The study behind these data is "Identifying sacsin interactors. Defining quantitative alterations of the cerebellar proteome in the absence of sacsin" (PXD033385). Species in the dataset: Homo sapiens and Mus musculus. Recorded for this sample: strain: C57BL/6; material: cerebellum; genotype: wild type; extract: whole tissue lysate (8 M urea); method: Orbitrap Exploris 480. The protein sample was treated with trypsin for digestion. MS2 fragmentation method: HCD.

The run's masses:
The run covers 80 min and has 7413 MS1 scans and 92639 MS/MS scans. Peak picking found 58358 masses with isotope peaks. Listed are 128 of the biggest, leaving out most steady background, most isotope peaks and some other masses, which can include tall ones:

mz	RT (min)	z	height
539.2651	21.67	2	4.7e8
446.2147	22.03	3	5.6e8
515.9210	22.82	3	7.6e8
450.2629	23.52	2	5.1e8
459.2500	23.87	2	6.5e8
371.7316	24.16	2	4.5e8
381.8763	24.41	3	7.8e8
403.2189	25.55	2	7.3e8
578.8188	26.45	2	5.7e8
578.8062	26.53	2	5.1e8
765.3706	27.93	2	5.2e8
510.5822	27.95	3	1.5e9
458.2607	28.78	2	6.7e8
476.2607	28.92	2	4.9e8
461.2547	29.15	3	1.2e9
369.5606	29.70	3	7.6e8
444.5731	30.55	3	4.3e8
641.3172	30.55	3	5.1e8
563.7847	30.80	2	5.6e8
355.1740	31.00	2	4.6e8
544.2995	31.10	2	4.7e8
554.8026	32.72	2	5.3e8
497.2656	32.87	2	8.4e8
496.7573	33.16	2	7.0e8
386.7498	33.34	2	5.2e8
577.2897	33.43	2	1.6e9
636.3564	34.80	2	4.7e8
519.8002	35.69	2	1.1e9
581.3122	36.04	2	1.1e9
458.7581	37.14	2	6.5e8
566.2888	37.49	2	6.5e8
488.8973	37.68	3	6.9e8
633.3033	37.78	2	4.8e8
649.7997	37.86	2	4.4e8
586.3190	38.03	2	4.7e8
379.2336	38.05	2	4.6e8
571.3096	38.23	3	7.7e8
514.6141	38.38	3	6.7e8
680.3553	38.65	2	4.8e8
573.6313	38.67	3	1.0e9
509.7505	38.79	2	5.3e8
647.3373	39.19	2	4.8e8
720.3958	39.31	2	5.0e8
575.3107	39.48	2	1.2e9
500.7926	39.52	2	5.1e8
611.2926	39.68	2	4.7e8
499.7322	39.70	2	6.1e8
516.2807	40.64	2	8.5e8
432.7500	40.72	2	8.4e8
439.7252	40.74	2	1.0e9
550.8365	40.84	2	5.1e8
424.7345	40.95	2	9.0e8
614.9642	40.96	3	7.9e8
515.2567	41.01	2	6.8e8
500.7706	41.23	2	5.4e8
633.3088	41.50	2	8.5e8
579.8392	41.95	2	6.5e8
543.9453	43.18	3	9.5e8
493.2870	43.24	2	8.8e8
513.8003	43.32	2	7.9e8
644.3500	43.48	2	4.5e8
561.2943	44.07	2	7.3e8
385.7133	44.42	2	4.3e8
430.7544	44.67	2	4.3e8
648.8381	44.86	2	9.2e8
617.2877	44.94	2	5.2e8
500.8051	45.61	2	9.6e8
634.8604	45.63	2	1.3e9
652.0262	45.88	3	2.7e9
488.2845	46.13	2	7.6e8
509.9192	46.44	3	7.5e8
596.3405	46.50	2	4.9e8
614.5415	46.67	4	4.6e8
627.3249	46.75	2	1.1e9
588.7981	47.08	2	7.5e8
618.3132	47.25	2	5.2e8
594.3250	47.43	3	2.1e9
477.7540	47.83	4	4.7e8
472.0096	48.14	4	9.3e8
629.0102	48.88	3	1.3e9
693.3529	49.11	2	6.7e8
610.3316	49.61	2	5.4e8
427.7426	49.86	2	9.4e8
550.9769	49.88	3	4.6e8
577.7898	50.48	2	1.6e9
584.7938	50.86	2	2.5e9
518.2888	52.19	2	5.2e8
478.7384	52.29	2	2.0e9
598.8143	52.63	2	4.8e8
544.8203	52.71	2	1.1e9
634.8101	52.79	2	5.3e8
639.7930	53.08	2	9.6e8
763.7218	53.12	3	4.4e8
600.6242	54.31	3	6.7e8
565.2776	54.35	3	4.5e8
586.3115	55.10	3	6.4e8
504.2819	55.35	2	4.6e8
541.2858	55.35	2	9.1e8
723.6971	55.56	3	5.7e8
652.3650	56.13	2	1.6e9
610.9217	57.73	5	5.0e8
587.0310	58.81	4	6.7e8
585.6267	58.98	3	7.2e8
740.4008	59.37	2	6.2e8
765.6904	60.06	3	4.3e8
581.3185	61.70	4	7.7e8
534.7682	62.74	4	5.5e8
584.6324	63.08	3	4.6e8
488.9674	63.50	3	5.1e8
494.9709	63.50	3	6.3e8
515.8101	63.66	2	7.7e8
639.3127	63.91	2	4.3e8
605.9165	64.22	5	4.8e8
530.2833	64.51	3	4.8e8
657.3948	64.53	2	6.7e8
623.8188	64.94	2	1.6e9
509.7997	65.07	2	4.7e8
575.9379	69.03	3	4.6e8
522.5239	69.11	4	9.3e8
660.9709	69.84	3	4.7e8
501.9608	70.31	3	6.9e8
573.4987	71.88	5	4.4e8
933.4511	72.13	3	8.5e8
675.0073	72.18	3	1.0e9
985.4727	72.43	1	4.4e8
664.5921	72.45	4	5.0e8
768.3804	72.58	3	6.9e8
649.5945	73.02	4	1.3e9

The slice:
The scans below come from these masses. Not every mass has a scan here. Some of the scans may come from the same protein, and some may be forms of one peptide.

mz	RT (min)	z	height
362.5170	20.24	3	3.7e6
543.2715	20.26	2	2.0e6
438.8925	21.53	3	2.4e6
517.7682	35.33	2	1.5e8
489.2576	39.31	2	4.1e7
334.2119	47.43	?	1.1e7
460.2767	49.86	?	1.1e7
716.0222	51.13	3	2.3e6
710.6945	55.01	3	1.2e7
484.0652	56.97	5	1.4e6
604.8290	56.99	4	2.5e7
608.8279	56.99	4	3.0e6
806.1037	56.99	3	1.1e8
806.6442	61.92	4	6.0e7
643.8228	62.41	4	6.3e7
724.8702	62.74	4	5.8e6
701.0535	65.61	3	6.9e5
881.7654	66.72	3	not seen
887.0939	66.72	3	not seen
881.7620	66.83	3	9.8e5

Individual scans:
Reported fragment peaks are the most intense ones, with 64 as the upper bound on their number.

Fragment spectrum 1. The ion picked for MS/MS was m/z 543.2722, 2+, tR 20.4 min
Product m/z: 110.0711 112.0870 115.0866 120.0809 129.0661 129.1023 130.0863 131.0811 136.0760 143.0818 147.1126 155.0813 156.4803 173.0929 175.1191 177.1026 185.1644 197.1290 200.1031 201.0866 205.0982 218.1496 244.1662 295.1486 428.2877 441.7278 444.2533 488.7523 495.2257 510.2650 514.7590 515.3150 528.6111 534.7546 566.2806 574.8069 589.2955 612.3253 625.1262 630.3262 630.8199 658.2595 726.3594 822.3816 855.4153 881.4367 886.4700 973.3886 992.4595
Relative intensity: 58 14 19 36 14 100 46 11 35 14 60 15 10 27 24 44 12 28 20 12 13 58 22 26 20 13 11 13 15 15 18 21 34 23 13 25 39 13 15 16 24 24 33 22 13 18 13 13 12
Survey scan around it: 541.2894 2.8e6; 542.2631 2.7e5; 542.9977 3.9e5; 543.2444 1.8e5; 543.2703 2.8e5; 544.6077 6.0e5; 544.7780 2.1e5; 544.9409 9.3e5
Candidates, best first: {"GFDNHSPIAK": 0.99}
Identified fragments:
  147.1126 y1
  218.1496 y2
  428.2877 y4
  515.3150 y5
  881.4367 y8
  514.7590 y9 2+
  205.0982 b2
  658.2595 b6
  129.1023 y1-H2O
  130.0863 y1-NH3
  177.1026 a2
  534.7546 parent-NH3 2+
  110.0711 imm. H
  120.0809 imm. F

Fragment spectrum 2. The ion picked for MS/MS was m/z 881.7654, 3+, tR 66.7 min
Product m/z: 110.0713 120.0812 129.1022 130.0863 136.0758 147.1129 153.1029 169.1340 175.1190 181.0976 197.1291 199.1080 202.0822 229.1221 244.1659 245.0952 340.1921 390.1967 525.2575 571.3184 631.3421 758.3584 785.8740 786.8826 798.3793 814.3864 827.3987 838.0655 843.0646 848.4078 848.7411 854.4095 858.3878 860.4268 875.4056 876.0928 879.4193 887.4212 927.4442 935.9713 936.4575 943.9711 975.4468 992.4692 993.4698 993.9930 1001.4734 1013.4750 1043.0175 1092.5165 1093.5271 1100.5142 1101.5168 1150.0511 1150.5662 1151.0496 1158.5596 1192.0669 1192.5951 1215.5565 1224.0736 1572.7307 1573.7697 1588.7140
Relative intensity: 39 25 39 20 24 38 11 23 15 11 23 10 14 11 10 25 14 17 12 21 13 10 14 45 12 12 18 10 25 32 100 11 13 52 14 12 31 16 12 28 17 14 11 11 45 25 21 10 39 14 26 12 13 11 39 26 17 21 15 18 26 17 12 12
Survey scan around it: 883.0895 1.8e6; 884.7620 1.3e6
Candidates, best first: {"VPMNTVDLGQPIEEW(diox)RDLQGGEK": 0.35}
Identified fragments:
  147.1129 y1
  390.1967 y4
  631.3421 y6
  887.4212 y15 2+
  943.9711 y16 2+
  1001.4734 y17 2+
  1101.5168 y19 2+
  1158.5596 y20 2+
  1224.0736 y21 2+
  848.7411 y22 3+
  197.1291 b2
  927.4442 b9
  129.1022 y1-H2O
  130.0863 y1-NH3
  785.8740 y13-H2O 2+
  992.4692 y17-H2O 2+
  1092.5165 y19-H2O 2+
  1150.0511 y20-NH3 2+
  1215.5565 y21-NH3 2+
  525.2575 b5-H2O
  169.1340 a2
  876.0928 parent-NH3 3+

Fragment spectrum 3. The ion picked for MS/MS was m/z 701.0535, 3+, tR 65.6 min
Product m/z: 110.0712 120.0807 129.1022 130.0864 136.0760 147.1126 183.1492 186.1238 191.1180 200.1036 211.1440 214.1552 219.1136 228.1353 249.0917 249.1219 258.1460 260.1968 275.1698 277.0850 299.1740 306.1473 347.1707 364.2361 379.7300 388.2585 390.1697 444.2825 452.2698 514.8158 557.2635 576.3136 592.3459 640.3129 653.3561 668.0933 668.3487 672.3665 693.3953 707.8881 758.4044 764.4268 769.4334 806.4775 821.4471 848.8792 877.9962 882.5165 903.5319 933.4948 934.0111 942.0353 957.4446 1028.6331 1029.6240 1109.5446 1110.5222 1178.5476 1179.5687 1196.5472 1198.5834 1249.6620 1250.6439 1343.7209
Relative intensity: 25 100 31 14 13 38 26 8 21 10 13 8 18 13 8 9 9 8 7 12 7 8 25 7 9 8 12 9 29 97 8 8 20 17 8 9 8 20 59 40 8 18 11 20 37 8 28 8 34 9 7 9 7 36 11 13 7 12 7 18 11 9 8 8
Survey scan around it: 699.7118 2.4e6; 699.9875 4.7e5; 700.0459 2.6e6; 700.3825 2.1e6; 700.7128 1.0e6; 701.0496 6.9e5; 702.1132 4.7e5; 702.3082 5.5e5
Candidates, best first: {"FAQLNLAAEDPRLFAPSIK": 0.99}
Identified fragments:
  147.1126 y1
  260.1968 y2
  444.2825 y4
  1028.6331 y9
  514.8158 y9 2+
  1343.7209 y12
  672.3665 y12 2+
  707.8881 y13 2+
  764.4268 y14 2+
  821.4471 y15 2+
  877.9962 y16 2+
  942.0353 y17 2+
  219.1136 b2
  347.1707 b3
  758.4044 b7
  129.1022 y1-H2O
  130.0864 y1-NH3
  379.7300 y7-NH3 2+
  933.4948 y17-NH3 2+
  557.2635 b5-NH3
  191.1180 a2
  200.1036 internal AQ
  228.1353 internal LN
  120.0807 imm. F
Apparently also in the isolation window: M(ox)ELLHPLGSDSPITGFLQK (3+), giving y2 275.1698, b2 277.0850, b3 390.1697, y5 592.3459, b5 640.3129, y6 693.3953, y7 806.4775, y8 903.5319

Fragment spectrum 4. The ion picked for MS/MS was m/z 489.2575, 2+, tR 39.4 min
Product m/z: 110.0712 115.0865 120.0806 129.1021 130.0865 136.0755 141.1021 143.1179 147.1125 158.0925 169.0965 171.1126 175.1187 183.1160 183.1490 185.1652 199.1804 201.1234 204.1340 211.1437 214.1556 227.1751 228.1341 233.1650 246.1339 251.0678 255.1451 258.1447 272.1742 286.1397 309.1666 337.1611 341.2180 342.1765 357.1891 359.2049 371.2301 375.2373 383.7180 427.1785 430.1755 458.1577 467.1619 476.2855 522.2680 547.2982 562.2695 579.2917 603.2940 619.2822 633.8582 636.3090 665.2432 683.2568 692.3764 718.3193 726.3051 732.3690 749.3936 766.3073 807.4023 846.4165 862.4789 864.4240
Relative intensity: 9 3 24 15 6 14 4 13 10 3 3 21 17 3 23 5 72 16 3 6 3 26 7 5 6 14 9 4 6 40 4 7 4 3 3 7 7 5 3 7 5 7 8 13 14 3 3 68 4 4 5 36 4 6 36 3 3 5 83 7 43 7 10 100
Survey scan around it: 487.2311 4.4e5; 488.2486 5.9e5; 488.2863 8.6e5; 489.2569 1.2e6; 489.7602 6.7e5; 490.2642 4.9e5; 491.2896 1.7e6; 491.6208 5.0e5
Candidates, best first: {"LGDICTSLR": 0.99}
Identified fragments:
  175.1187 y1
  375.2373 y3
  476.2855 y4
  579.2917 y5
  692.3764 y6
  807.4023 y7
  864.4240 y8
  171.1126 b2
  286.1397 b3
  158.0925 y1-NH3
  562.2695 y5-NH3
  846.4165 y8-H2O
  143.1179 a2
  258.1447 a3
  201.1234 internal SL

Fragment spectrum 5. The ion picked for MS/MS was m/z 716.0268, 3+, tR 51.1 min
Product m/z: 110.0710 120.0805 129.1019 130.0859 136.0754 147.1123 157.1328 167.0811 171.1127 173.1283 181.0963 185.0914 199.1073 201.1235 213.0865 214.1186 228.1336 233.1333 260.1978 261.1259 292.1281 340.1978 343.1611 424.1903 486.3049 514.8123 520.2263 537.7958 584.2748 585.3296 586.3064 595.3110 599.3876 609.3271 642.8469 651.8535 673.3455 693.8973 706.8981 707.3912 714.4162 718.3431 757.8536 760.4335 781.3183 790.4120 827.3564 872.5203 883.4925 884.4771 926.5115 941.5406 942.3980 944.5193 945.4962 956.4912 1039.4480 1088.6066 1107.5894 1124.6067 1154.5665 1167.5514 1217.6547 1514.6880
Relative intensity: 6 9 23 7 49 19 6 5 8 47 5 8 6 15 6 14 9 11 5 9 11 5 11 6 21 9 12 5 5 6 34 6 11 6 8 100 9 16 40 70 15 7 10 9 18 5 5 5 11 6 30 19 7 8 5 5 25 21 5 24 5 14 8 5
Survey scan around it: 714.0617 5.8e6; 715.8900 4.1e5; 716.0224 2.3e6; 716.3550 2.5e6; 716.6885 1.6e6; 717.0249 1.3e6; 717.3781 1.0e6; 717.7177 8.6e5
Candidates, best first: {"M(ox)LYQNDLQPTPMLHLTSK": 0.90}
Identified fragments:
  147.1123 y1
  585.3296 y5
  926.5115 y8
  1124.6067 y10
  261.1259 b2
  424.1903 b3
  781.3183 b6
  129.1019 y1-H2O
  130.0859 y1-NH3
  1107.5894 y10-NH3
  233.1333 a2
  343.1611 internal NDL
  110.0710 imm. H
  136.0754 imm. Y
Apparently also in the isolation window: KYQLNLPSYPDTEC(cam)VYR (3+), giving b6 760.4335, y7 942.3980, b8 944.5193, y8 1039.4480

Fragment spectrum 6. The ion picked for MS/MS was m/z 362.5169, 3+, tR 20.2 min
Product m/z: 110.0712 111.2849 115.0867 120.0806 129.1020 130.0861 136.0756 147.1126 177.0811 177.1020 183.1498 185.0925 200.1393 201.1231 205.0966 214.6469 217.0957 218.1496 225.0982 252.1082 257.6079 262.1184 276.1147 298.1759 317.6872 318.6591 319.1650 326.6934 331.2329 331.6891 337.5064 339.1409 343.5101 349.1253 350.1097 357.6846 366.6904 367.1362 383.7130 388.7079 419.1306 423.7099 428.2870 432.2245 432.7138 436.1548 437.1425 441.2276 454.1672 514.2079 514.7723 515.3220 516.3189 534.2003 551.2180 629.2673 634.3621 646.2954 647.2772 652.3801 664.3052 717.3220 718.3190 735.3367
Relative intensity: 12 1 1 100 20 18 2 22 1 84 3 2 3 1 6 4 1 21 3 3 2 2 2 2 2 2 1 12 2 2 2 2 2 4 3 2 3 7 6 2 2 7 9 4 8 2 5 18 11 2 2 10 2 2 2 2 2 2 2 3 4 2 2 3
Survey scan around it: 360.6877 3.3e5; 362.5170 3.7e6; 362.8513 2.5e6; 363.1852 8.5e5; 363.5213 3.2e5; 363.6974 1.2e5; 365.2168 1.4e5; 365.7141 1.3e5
The same neutral mass as scan 1, at another charge and at about the same time. Recurring here: that scan's b2, y1, y2, y4 and y5.
Candidates, best first: {"GFDNHSPIAK": 0.99}
Identified fragments:
  147.1126 y1
  218.1496 y2
  331.2329 y3
  428.2870 y4
  214.6469 y4 2+
  515.3220 y5
  652.3801 y6
  326.6934 y6 2+
  383.7130 y7 2+
  441.2276 y8 2+
  343.5101 y9 3+
  205.0966 b2
  129.1020 y1-H2O
  130.0861 y1-NH3
  200.1393 y2-H2O
  201.1231 y2-NH3
  634.3621 y6-H2O
  317.6872 y6-H2O 2+
  432.2245 y8-H2O 2+
  432.7138 y8-NH3 2+
  177.1020 a2
  185.0925 internal SP
  225.0982 internal HS
  252.1082 internal NH
  298.1759 internal SPI
  339.1409 internal NHS
  367.1362 internal DNH
  454.1672 internal DNHS
  514.2079 internal FDNH
  110.0712 imm. H
  120.0806 imm. F

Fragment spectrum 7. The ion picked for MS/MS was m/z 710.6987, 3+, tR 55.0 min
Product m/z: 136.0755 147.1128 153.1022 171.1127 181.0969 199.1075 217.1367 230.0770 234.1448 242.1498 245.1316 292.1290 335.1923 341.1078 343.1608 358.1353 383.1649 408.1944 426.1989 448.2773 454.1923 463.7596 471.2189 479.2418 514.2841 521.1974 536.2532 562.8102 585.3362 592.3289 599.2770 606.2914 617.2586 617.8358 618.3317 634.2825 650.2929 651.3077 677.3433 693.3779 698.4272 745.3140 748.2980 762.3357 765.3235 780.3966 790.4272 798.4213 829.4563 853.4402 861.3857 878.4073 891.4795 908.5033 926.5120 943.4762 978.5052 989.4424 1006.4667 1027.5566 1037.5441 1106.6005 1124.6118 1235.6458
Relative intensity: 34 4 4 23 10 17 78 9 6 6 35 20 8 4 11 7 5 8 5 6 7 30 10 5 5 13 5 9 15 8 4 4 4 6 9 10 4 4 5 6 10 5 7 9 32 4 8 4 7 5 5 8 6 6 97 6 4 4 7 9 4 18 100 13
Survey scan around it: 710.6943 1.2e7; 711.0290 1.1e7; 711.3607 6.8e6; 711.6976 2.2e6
Against scan 5, this peptide measures about 15.98 Da lighter. Recurring here: scan 5's y1, y5, y8 and y10. Shifted by that mass: scan 5's b6 to 765.3235.
Candidates, best first: {"MLYQNDLQPTPMLHLTSK": 0.90}
Identified fragments:
  147.1128 y1
  234.1448 y2
  335.1923 y3
  448.2773 y4
  585.3362 y5
  829.4563 y7
  926.5120 y8
  463.7596 y8 2+
  1027.5566 y9
  514.2841 y9 2+
  1124.6118 y10
  562.8102 y10 2+
  943.4762 y16 2+
  245.1316 b2
  408.1944 b3
  536.2532 b4
  650.2929 b5
  765.3235 b6
  878.4073 b7
  1006.4667 b8
  908.5033 y8-H2O
  1106.6005 y10-H2O
  1235.6458 y11-NH3
  617.8358 y11-H2O 2+
  618.3317 y11-NH3 2+
  853.4402 y15-NH3 2+
  748.2980 b6-NH3
  861.3857 b7-NH3
  989.4424 b8-NH3
  217.1367 a2
  171.1127 internal PT-CO
  181.0969 internal PT-H2O
  199.1075 internal PT
  230.0770 internal ND
  242.1498 internal LQ
  292.1290 internal YQ
  343.1608 internal NDL
  358.1353 internal QND
  471.2189 internal QNDL
  479.2418 internal PMLH
  521.1974 internal YQND
  592.3289 internal PMLHL
  677.3433 internal PTPMLH
  693.3779 internal PMLHLT
  136.0755 imm. Y

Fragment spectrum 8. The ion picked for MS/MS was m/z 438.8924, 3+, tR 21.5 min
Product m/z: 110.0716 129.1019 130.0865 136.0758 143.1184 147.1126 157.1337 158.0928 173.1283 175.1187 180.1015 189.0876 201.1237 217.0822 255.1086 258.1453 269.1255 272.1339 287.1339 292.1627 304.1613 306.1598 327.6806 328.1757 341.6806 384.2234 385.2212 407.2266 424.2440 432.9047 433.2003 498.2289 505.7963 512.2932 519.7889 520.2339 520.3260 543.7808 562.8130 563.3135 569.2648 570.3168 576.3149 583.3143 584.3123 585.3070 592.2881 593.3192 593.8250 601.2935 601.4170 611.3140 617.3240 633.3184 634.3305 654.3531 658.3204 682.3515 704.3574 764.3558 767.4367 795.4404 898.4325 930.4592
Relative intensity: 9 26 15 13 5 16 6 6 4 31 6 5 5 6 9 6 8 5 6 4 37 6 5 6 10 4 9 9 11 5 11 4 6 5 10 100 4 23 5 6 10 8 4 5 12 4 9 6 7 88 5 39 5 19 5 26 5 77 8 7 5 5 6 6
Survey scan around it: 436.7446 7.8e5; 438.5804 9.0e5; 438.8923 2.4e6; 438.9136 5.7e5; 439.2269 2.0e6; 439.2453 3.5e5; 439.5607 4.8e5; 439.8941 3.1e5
Candidates, best first: {"IDRPEAISEER": 0.99}
Identified fragments:
  175.1187 y1
  304.1613 y2
  433.2003 y3
  520.2339 y4
  633.3184 y5
  704.3574 y6
  930.4592 y8
  543.7808 y9 2+
  601.2935 y10 2+
  385.2212 b3
  611.3140 b5
  306.1598 b5 2+
  682.3515 b6
  341.6806 b6 2+
  795.4404 b7
  158.0928 y1-NH3
  287.1339 y2-NH3
  592.2881 y10-H2O 2+
  201.1237 a2
  654.3531 a6
  767.4367 a7
  189.0876 internal SE-CO
  217.0822 internal SE
  272.1339 internal DR
  498.2289 internal DRPE

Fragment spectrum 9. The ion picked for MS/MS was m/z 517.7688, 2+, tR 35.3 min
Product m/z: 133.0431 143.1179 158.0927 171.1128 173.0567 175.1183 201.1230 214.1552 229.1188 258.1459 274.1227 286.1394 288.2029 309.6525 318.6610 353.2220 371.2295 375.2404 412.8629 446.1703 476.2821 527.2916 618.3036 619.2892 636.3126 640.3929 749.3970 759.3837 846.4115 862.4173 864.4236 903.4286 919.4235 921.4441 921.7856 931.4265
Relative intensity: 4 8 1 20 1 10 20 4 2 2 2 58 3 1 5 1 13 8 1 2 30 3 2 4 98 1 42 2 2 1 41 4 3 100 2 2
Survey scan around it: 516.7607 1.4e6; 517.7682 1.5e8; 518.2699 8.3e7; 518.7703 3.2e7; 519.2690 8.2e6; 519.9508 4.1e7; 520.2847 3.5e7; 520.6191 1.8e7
Compared with scan 4, this peptide measures about 57.02 Da heavier. The peaks in common include scan 4's b2, b3, y1 and y4. Shifted by that mass: that scan's y5 to 636.3126, y6 to 749.3970, y7 to 864.4236, y8 to 921.4441.
Candidates, best first: {"LGDIC(cam)TSLR": 0.99}
Identified fragments:
  175.1183 y1
  288.2029 y2
  476.2821 y4
  636.3126 y5
  318.6610 y5 2+
  749.3970 y6
  864.4236 y7
  921.4441 y8
  171.1128 b2
  286.1394 b3
  158.0927 y1-NH3
  618.3036 y5-H2O
  619.2892 y5-NH3
  309.6525 y5-H2O 2+
  846.4115 y7-H2O
  903.4286 y8-H2O
  143.1179 a2
  258.1459 a3
  173.0567 internal GD
  201.1230 internal SL
  229.1188 internal DI
  274.1227 internal IC(cam)
  446.1703 internal GDIC(cam)
  133.0431 imm. C(cam)

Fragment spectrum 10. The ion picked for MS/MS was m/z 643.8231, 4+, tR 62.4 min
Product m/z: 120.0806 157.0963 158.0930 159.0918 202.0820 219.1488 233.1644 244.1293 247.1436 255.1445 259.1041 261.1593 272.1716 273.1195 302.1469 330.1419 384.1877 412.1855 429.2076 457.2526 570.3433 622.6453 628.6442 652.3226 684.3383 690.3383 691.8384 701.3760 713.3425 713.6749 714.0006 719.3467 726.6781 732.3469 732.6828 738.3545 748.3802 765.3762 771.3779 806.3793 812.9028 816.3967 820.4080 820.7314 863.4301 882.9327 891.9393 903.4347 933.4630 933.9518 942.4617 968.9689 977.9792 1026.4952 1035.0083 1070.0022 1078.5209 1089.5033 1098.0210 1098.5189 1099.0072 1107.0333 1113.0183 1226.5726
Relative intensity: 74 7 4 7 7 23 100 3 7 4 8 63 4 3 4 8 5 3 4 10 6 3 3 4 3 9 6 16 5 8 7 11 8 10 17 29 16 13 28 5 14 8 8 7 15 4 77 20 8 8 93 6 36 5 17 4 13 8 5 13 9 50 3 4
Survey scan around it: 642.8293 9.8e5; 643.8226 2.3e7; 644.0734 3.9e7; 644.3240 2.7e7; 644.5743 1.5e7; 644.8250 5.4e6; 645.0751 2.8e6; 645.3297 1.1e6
Candidates, best first: {"IFVGSNATGTELRHWSDMLANPR": 0.99}
Identified fragments:
  272.1716 y2
  457.2526 y4
  701.3760 y6
  816.3967 y7
  903.4347 y8
  1089.5033 y9
  1226.5726 y10
  691.8384 y11 2+
  748.3802 y12 2+
  812.9028 y13 2+
  863.4301 y14 2+
  891.9393 y15 2+
  942.4617 y16 2+
  628.6442 y16 3+
  977.9792 y17 2+
  652.3226 y17 3+
  1035.0083 y18 2+
  690.3383 y18 3+
  1078.5209 y19 2+
  719.3467 y19 3+
  1107.0333 y20 2+
  738.3545 y20 3+
  771.3779 y21 3+
  820.4080 y22 3+
  261.1593 b2
  158.0930 y1-NH3
  255.1445 y2-NH3
  882.9327 y15-H2O 2+
  933.4630 y16-H2O 2+
  933.9518 y16-NH3 2+
  968.9689 y17-H2O 2+
  1026.4952 y18-NH3 2+
  1070.0022 y19-NH3 2+
  1098.0210 y20-H2O 2+
  1098.5189 y20-NH3 2+
  233.1644 a2
  157.0963 internal VG
  202.0820 internal SN
  219.1488 internal FV-CO
  244.1293 internal VGS
  247.1436 internal FV
  259.1041 internal GSN
  273.1195 internal SNA
  330.1419 internal GSNA
  120.0806 imm. F
  159.0918 imm. W

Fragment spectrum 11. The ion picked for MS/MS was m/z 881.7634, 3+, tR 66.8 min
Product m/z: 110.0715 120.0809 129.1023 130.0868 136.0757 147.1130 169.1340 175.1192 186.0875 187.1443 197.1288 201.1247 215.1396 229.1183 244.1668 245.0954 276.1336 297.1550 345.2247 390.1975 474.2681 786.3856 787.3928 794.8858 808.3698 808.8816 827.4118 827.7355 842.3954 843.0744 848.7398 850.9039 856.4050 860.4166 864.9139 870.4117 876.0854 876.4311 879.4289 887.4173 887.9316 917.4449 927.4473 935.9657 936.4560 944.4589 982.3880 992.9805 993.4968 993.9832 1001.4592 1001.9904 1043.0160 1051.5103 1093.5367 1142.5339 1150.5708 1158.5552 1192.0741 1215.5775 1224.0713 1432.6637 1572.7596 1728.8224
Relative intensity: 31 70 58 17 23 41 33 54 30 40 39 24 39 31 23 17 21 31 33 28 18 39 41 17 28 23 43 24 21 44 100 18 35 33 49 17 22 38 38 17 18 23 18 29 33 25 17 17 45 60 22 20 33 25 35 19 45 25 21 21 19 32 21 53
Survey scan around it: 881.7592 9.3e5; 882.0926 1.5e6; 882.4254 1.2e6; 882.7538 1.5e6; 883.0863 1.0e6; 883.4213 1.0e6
Candidates, best first: {"VPM(ox)NTVDLGQPIEEW(ox)RDLQGGEK": 0.65, "VPM(ox)NTVDLGQP(ox)IEEWRDLQGGEK": 0.05}
The site of the modification is ambiguous.
Identified fragments under the best match:
  147.1130 y1
  390.1975 y4
  1572.7596 y13
  850.9039 y14 2+
  879.4289 y15 2+
  935.9657 y16 2+
  993.4968 y17 2+
  1043.0160 y18 2+
  1093.5367 y19 2+
  1150.5708 y20 2+
  1224.0713 y21 2+
  848.7398 y22 3+
  197.1288 b2
  129.1023 y1-H2O
  130.0868 y1-NH3
  1215.5775 y10-H2O
  842.3954 y14-NH3 2+
  870.4117 y15-H2O 2+
  927.4473 y16-NH3 2+
  1192.0741 y21-CH4SO 2+
  169.1340 a2
  876.0854 parent-NH3 3+

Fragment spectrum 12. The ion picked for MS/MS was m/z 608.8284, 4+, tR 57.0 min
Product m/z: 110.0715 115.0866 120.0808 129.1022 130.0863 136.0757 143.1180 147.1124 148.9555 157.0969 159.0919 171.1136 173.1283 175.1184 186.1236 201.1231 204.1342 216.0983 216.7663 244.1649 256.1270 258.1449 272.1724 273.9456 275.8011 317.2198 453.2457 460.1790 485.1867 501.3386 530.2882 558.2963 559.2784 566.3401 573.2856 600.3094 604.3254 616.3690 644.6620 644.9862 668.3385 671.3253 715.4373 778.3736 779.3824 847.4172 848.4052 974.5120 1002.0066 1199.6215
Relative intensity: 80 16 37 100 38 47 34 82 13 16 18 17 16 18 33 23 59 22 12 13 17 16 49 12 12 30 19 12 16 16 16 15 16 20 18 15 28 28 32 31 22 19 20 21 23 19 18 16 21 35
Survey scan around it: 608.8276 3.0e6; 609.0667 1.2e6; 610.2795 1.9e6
Candidates, best first: {"RPIAQW(ox)HSLKPEEEVDALLGK": 0.50, "RPIAQWH(ox)SLKPEEEVDALLGK": 0.20}
The site of the modification is ambiguous.
Identified fragments under the best match:
  147.1124 y1
  204.1342 y2
  317.2198 y3
  501.3386 y5
  616.3690 y6
  715.4373 y7
  1199.6215 y11
  600.3094 y11 2+
  566.3401 b5
  453.2457 b7 2+
  530.2882 b13 3+
  573.2856 b14 3+
  644.6620 b16 3+
  1002.0066 b17 2+
  668.3385 b17 3+
  129.1022 y1-H2O
  130.0863 y1-NH3
  186.1236 y2-H2O
  175.1184 b3-H2O 2+
  974.5120 b8-H2O
  604.3254 parent-H2O 4+
  143.1180 internal LG-CO
  171.1136 internal LG
  173.1283 internal SL-CO
  201.1231 internal SL
  485.1867 internal PEEE
  110.0715 imm. H
  159.0919 imm. W

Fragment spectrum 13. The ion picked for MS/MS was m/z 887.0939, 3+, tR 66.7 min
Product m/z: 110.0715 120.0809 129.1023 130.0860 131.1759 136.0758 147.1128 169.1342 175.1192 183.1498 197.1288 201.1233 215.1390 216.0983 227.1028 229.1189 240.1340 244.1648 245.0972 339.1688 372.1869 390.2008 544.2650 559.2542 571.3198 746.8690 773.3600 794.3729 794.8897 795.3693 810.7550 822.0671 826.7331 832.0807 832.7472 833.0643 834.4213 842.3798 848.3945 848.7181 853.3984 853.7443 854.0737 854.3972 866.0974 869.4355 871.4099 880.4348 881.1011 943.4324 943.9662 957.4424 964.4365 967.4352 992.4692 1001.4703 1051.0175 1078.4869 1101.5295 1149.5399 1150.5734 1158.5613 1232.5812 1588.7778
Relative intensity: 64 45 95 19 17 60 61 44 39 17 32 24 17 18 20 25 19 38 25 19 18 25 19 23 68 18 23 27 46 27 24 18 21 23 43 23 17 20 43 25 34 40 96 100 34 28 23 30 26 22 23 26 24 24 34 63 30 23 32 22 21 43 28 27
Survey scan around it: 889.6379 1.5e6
Candidates, best first: {"VPM(ox)NTVDLGQPIEEW(diox)RDLQGGEK": 0.35}
Identified fragments:
  147.1128 y1
  390.2008 y4
  1588.7778 y13
  794.8897 y13 2+
  943.9662 y16 2+
  1001.4703 y17 2+
  1051.0175 y18 2+
  1101.5295 y19 2+
  1158.5613 y20 2+
  854.0737 y22 3+
  197.1288 b2
  559.2542 b5
  773.3600 b7
  957.4424 b16 2+
  129.1023 y1-H2O
  130.0860 y1-NH3
  372.1869 y4-H2O
  992.4692 y17-H2O 2+
  1149.5399 y20-H2O 2+
  1150.5734 b11-H2O
  169.1342 a2
  881.1011 parent-H2O 3+

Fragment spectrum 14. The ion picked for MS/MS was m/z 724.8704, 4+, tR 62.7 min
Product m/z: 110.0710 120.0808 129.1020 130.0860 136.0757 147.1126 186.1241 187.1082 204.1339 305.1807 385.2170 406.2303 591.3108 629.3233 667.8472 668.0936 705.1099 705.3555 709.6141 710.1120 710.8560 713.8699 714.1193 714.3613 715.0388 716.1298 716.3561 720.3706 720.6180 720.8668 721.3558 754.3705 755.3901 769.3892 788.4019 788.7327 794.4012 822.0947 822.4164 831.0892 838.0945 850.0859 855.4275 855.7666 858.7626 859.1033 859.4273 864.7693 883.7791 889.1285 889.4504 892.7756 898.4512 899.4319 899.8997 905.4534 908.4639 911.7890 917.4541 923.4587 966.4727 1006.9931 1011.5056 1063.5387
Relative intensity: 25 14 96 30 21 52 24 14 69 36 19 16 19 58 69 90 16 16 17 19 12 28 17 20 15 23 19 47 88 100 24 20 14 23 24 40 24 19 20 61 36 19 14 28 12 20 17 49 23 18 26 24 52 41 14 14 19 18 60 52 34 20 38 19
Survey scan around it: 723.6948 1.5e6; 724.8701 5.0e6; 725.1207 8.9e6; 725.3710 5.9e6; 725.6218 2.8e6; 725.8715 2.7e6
Candidates, best first: {"IDRPEAISEERLREMFGLYGQTTGK": 0.90}
Identified fragments:
  147.1126 y1
  204.1339 y2
  305.1807 y3
  406.2303 y4
  591.3108 y6
  754.3705 y7
  629.3233 y16 3+
  838.0945 y22 3+
  667.8472 y23 4+
  385.2170 b3
  1011.5056 b9
  715.0388 b18 3+
  769.3892 b19 3+
  788.4019 b20 3+
  831.0892 b21 3+
  864.7693 b22 3+
  898.4512 b23 3+
  917.4541 b24 3+
  129.1020 y1-H2O
  130.0860 y1-NH3
  186.1241 y2-H2O
  187.1082 y2-NH3
  1006.9931 b17-NH3 2+
  1063.5387 b18-NH3 2+
  720.3706 parent-H2O 4+
  720.6180 parent-NH3 4+
  120.0808 imm. F
  136.0757 imm. Y
  668.0936 y23 4+ isotope
  720.8668 parent-NH3 4+ isotope
  788.7327 b20 3+ isotope

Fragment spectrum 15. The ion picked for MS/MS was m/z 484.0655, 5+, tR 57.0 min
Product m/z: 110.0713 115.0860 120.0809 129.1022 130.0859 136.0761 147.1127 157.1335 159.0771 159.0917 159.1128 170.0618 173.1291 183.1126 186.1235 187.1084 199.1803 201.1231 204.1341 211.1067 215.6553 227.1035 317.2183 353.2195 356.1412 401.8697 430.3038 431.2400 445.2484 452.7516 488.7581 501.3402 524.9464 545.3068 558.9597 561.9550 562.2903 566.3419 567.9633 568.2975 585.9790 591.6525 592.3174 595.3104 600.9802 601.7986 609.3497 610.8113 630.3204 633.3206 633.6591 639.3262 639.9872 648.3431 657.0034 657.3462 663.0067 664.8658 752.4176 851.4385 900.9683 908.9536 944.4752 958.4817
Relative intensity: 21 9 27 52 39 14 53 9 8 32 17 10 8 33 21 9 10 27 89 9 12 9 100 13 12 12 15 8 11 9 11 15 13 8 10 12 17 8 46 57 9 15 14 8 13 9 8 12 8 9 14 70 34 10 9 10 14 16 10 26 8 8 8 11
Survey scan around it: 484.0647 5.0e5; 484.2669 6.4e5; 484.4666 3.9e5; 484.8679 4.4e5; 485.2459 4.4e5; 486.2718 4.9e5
Candidates, best first: {"RPIAQWHSLKPEEEVDALLGK": 0.99}
Identified fragments:
  147.1127 y1
  204.1341 y2
  317.2183 y3
  159.1128 y3 2+
  430.3038 y4
  215.6553 y4 2+
  501.3402 y5
  566.3419 b5
  752.4176 b6
  445.2484 b7 2+
  488.7581 b8 2+
  545.3068 b9 2+
  609.3497 b10 2+
  524.9464 b13 3+
  851.4385 b14 2+
  567.9633 b14 3+
  900.9683 b15 2+
  600.9802 b15 3+
  958.4817 b16 2+
  639.3262 b16 3+
  663.0067 b17 3+
  129.1022 y1-H2O
  130.0859 y1-NH3
  186.1235 y2-H2O
  187.1084 y2-NH3
  173.1291 internal SL-CO
  183.1126 internal SL-H2O
  201.1231 internal SL
  227.1035 internal PE
  110.0713 imm. H
  159.0917 imm. W
  568.2975 b14 3+ isotope

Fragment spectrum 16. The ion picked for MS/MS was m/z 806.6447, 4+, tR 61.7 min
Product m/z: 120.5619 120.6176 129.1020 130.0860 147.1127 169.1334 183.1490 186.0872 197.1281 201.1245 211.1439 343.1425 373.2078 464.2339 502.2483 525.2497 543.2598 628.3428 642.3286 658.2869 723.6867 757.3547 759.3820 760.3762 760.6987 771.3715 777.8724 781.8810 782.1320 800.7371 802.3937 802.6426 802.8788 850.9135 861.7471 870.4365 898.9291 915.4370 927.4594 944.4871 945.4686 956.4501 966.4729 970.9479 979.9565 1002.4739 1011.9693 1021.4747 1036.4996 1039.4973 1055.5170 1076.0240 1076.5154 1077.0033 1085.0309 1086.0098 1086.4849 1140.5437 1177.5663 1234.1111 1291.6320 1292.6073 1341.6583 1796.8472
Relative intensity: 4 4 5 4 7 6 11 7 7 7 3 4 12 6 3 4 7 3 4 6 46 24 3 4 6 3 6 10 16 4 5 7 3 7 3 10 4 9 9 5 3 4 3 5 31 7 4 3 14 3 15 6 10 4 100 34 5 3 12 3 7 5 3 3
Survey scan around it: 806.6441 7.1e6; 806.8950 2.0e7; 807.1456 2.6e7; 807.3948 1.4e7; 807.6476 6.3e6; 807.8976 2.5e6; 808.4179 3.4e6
Candidates, best first: {"VPMNTVDLGQPIEEWRDLQGGEKEEPEK": 0.98}
Identified fragments:
  147.1127 y1
  373.2078 y3
  502.2483 y4
  759.3820 y6
  1002.4739 y9
  850.9135 y14 2+
  915.4370 y15 2+
  979.9565 y16 2+
  1036.4996 y17 2+
  1085.0309 y18 2+
  723.6867 y18 3+
  1177.5663 y20 2+
  1234.1111 y21 2+
  1291.6320 y22 2+
  781.8810 y27 4+
  197.1281 b2
  543.2598 b5
  642.3286 b6
  757.3547 b7
  870.4365 b8
  927.4594 b9
  1055.5170 b10
  129.1020 y1-H2O
  130.0860 y1-NH3
  970.9479 y16-H2O 2+
  1076.0240 y18-H2O 2+
  1076.5154 y18-NH3 2+
  1140.5437 y19-NH3 2+
  525.2497 b5-H2O
  169.1334 a2
  802.3937 parent-NH3 4+
  183.1490 internal PI-CO
  186.0872 internal GQ
  201.1245 internal TV
  211.1439 internal PI
  343.1425 internal PMN
  658.2869 internal PMNTVD
  782.1320 y27 4+ isotope
  802.6426 parent-NH3 4+ isotope

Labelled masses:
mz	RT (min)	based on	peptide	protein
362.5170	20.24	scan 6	GFDNHSPIAK	Cntn2
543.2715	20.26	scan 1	GFDNHSPIAK	Cntn2
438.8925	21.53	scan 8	IDRPEAISEER	Sar1b
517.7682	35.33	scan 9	LGDIC(cam)TSLR	Syt2
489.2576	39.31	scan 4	LGDICTSLR	Syt2
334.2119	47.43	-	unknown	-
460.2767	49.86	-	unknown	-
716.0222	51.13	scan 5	M(ox)LYQNDLQPTPMLHLTSK	Cntn2
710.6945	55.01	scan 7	MLYQNDLQPTPMLHLTSK	Cntn2
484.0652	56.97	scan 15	RPIAQWHSLKPEEEVDALLGK	Syt2
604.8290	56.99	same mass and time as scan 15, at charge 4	RPIAQWHSLKPEEEVDALLGK	Syt2
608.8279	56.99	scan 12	RPIAQW(ox)HSLKPEEEVDALLGK (uncertain)	Syt2, if the peptide is right
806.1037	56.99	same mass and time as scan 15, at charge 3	RPIAQWHSLKPEEEVDALLGK	Syt2
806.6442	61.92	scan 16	VPMNTVDLGQPIEEWRDLQGGEKEEPEK	Syt2
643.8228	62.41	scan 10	IFVGSNATGTELRHWSDMLANPR	Syt2
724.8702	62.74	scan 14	IDRPEAISEERLREMFGLYGQTTGK	Sar1b
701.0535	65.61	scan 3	FAQLNLAAEDPRLFAPSIK	Cntn2
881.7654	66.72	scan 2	VPMNTVDLGQPIEEW(diox)RDLQGGEK (only a guess)	Syt2, if the peptide is right
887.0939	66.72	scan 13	VPM(ox)NTVDLGQPIEEW(diox)RDLQGGEK (only a guess)	Syt2, if the peptide is right
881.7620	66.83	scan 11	VPM(ox)NTVDLGQPIEEW(ox)RDLQGGEK (uncertain)	Syt2, if the peptide is right

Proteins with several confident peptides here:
- Scans 1, 3, 5, 6 and 7: 3 peptides of Contactin-2 (Cntn2, Q61330). These scans cover residues 226-244, 633-642 and 951-968 of its 1040 residues.
- Scans 4, 9, 10, 15 and 16: 4 peptides of Synaptotagmin-2 (Syt2, P46097). These scans cover residues 246-282 and 377-420 of its 422 residues. Scans 2, 11, 12 and 13 may belong here too.
- Scans 8 and 14: 2 peptides of Small COPII coat GTPase SAR1B (Sar1b, Q9CQC9). These scans cover residues 136-160 of its 198 residues.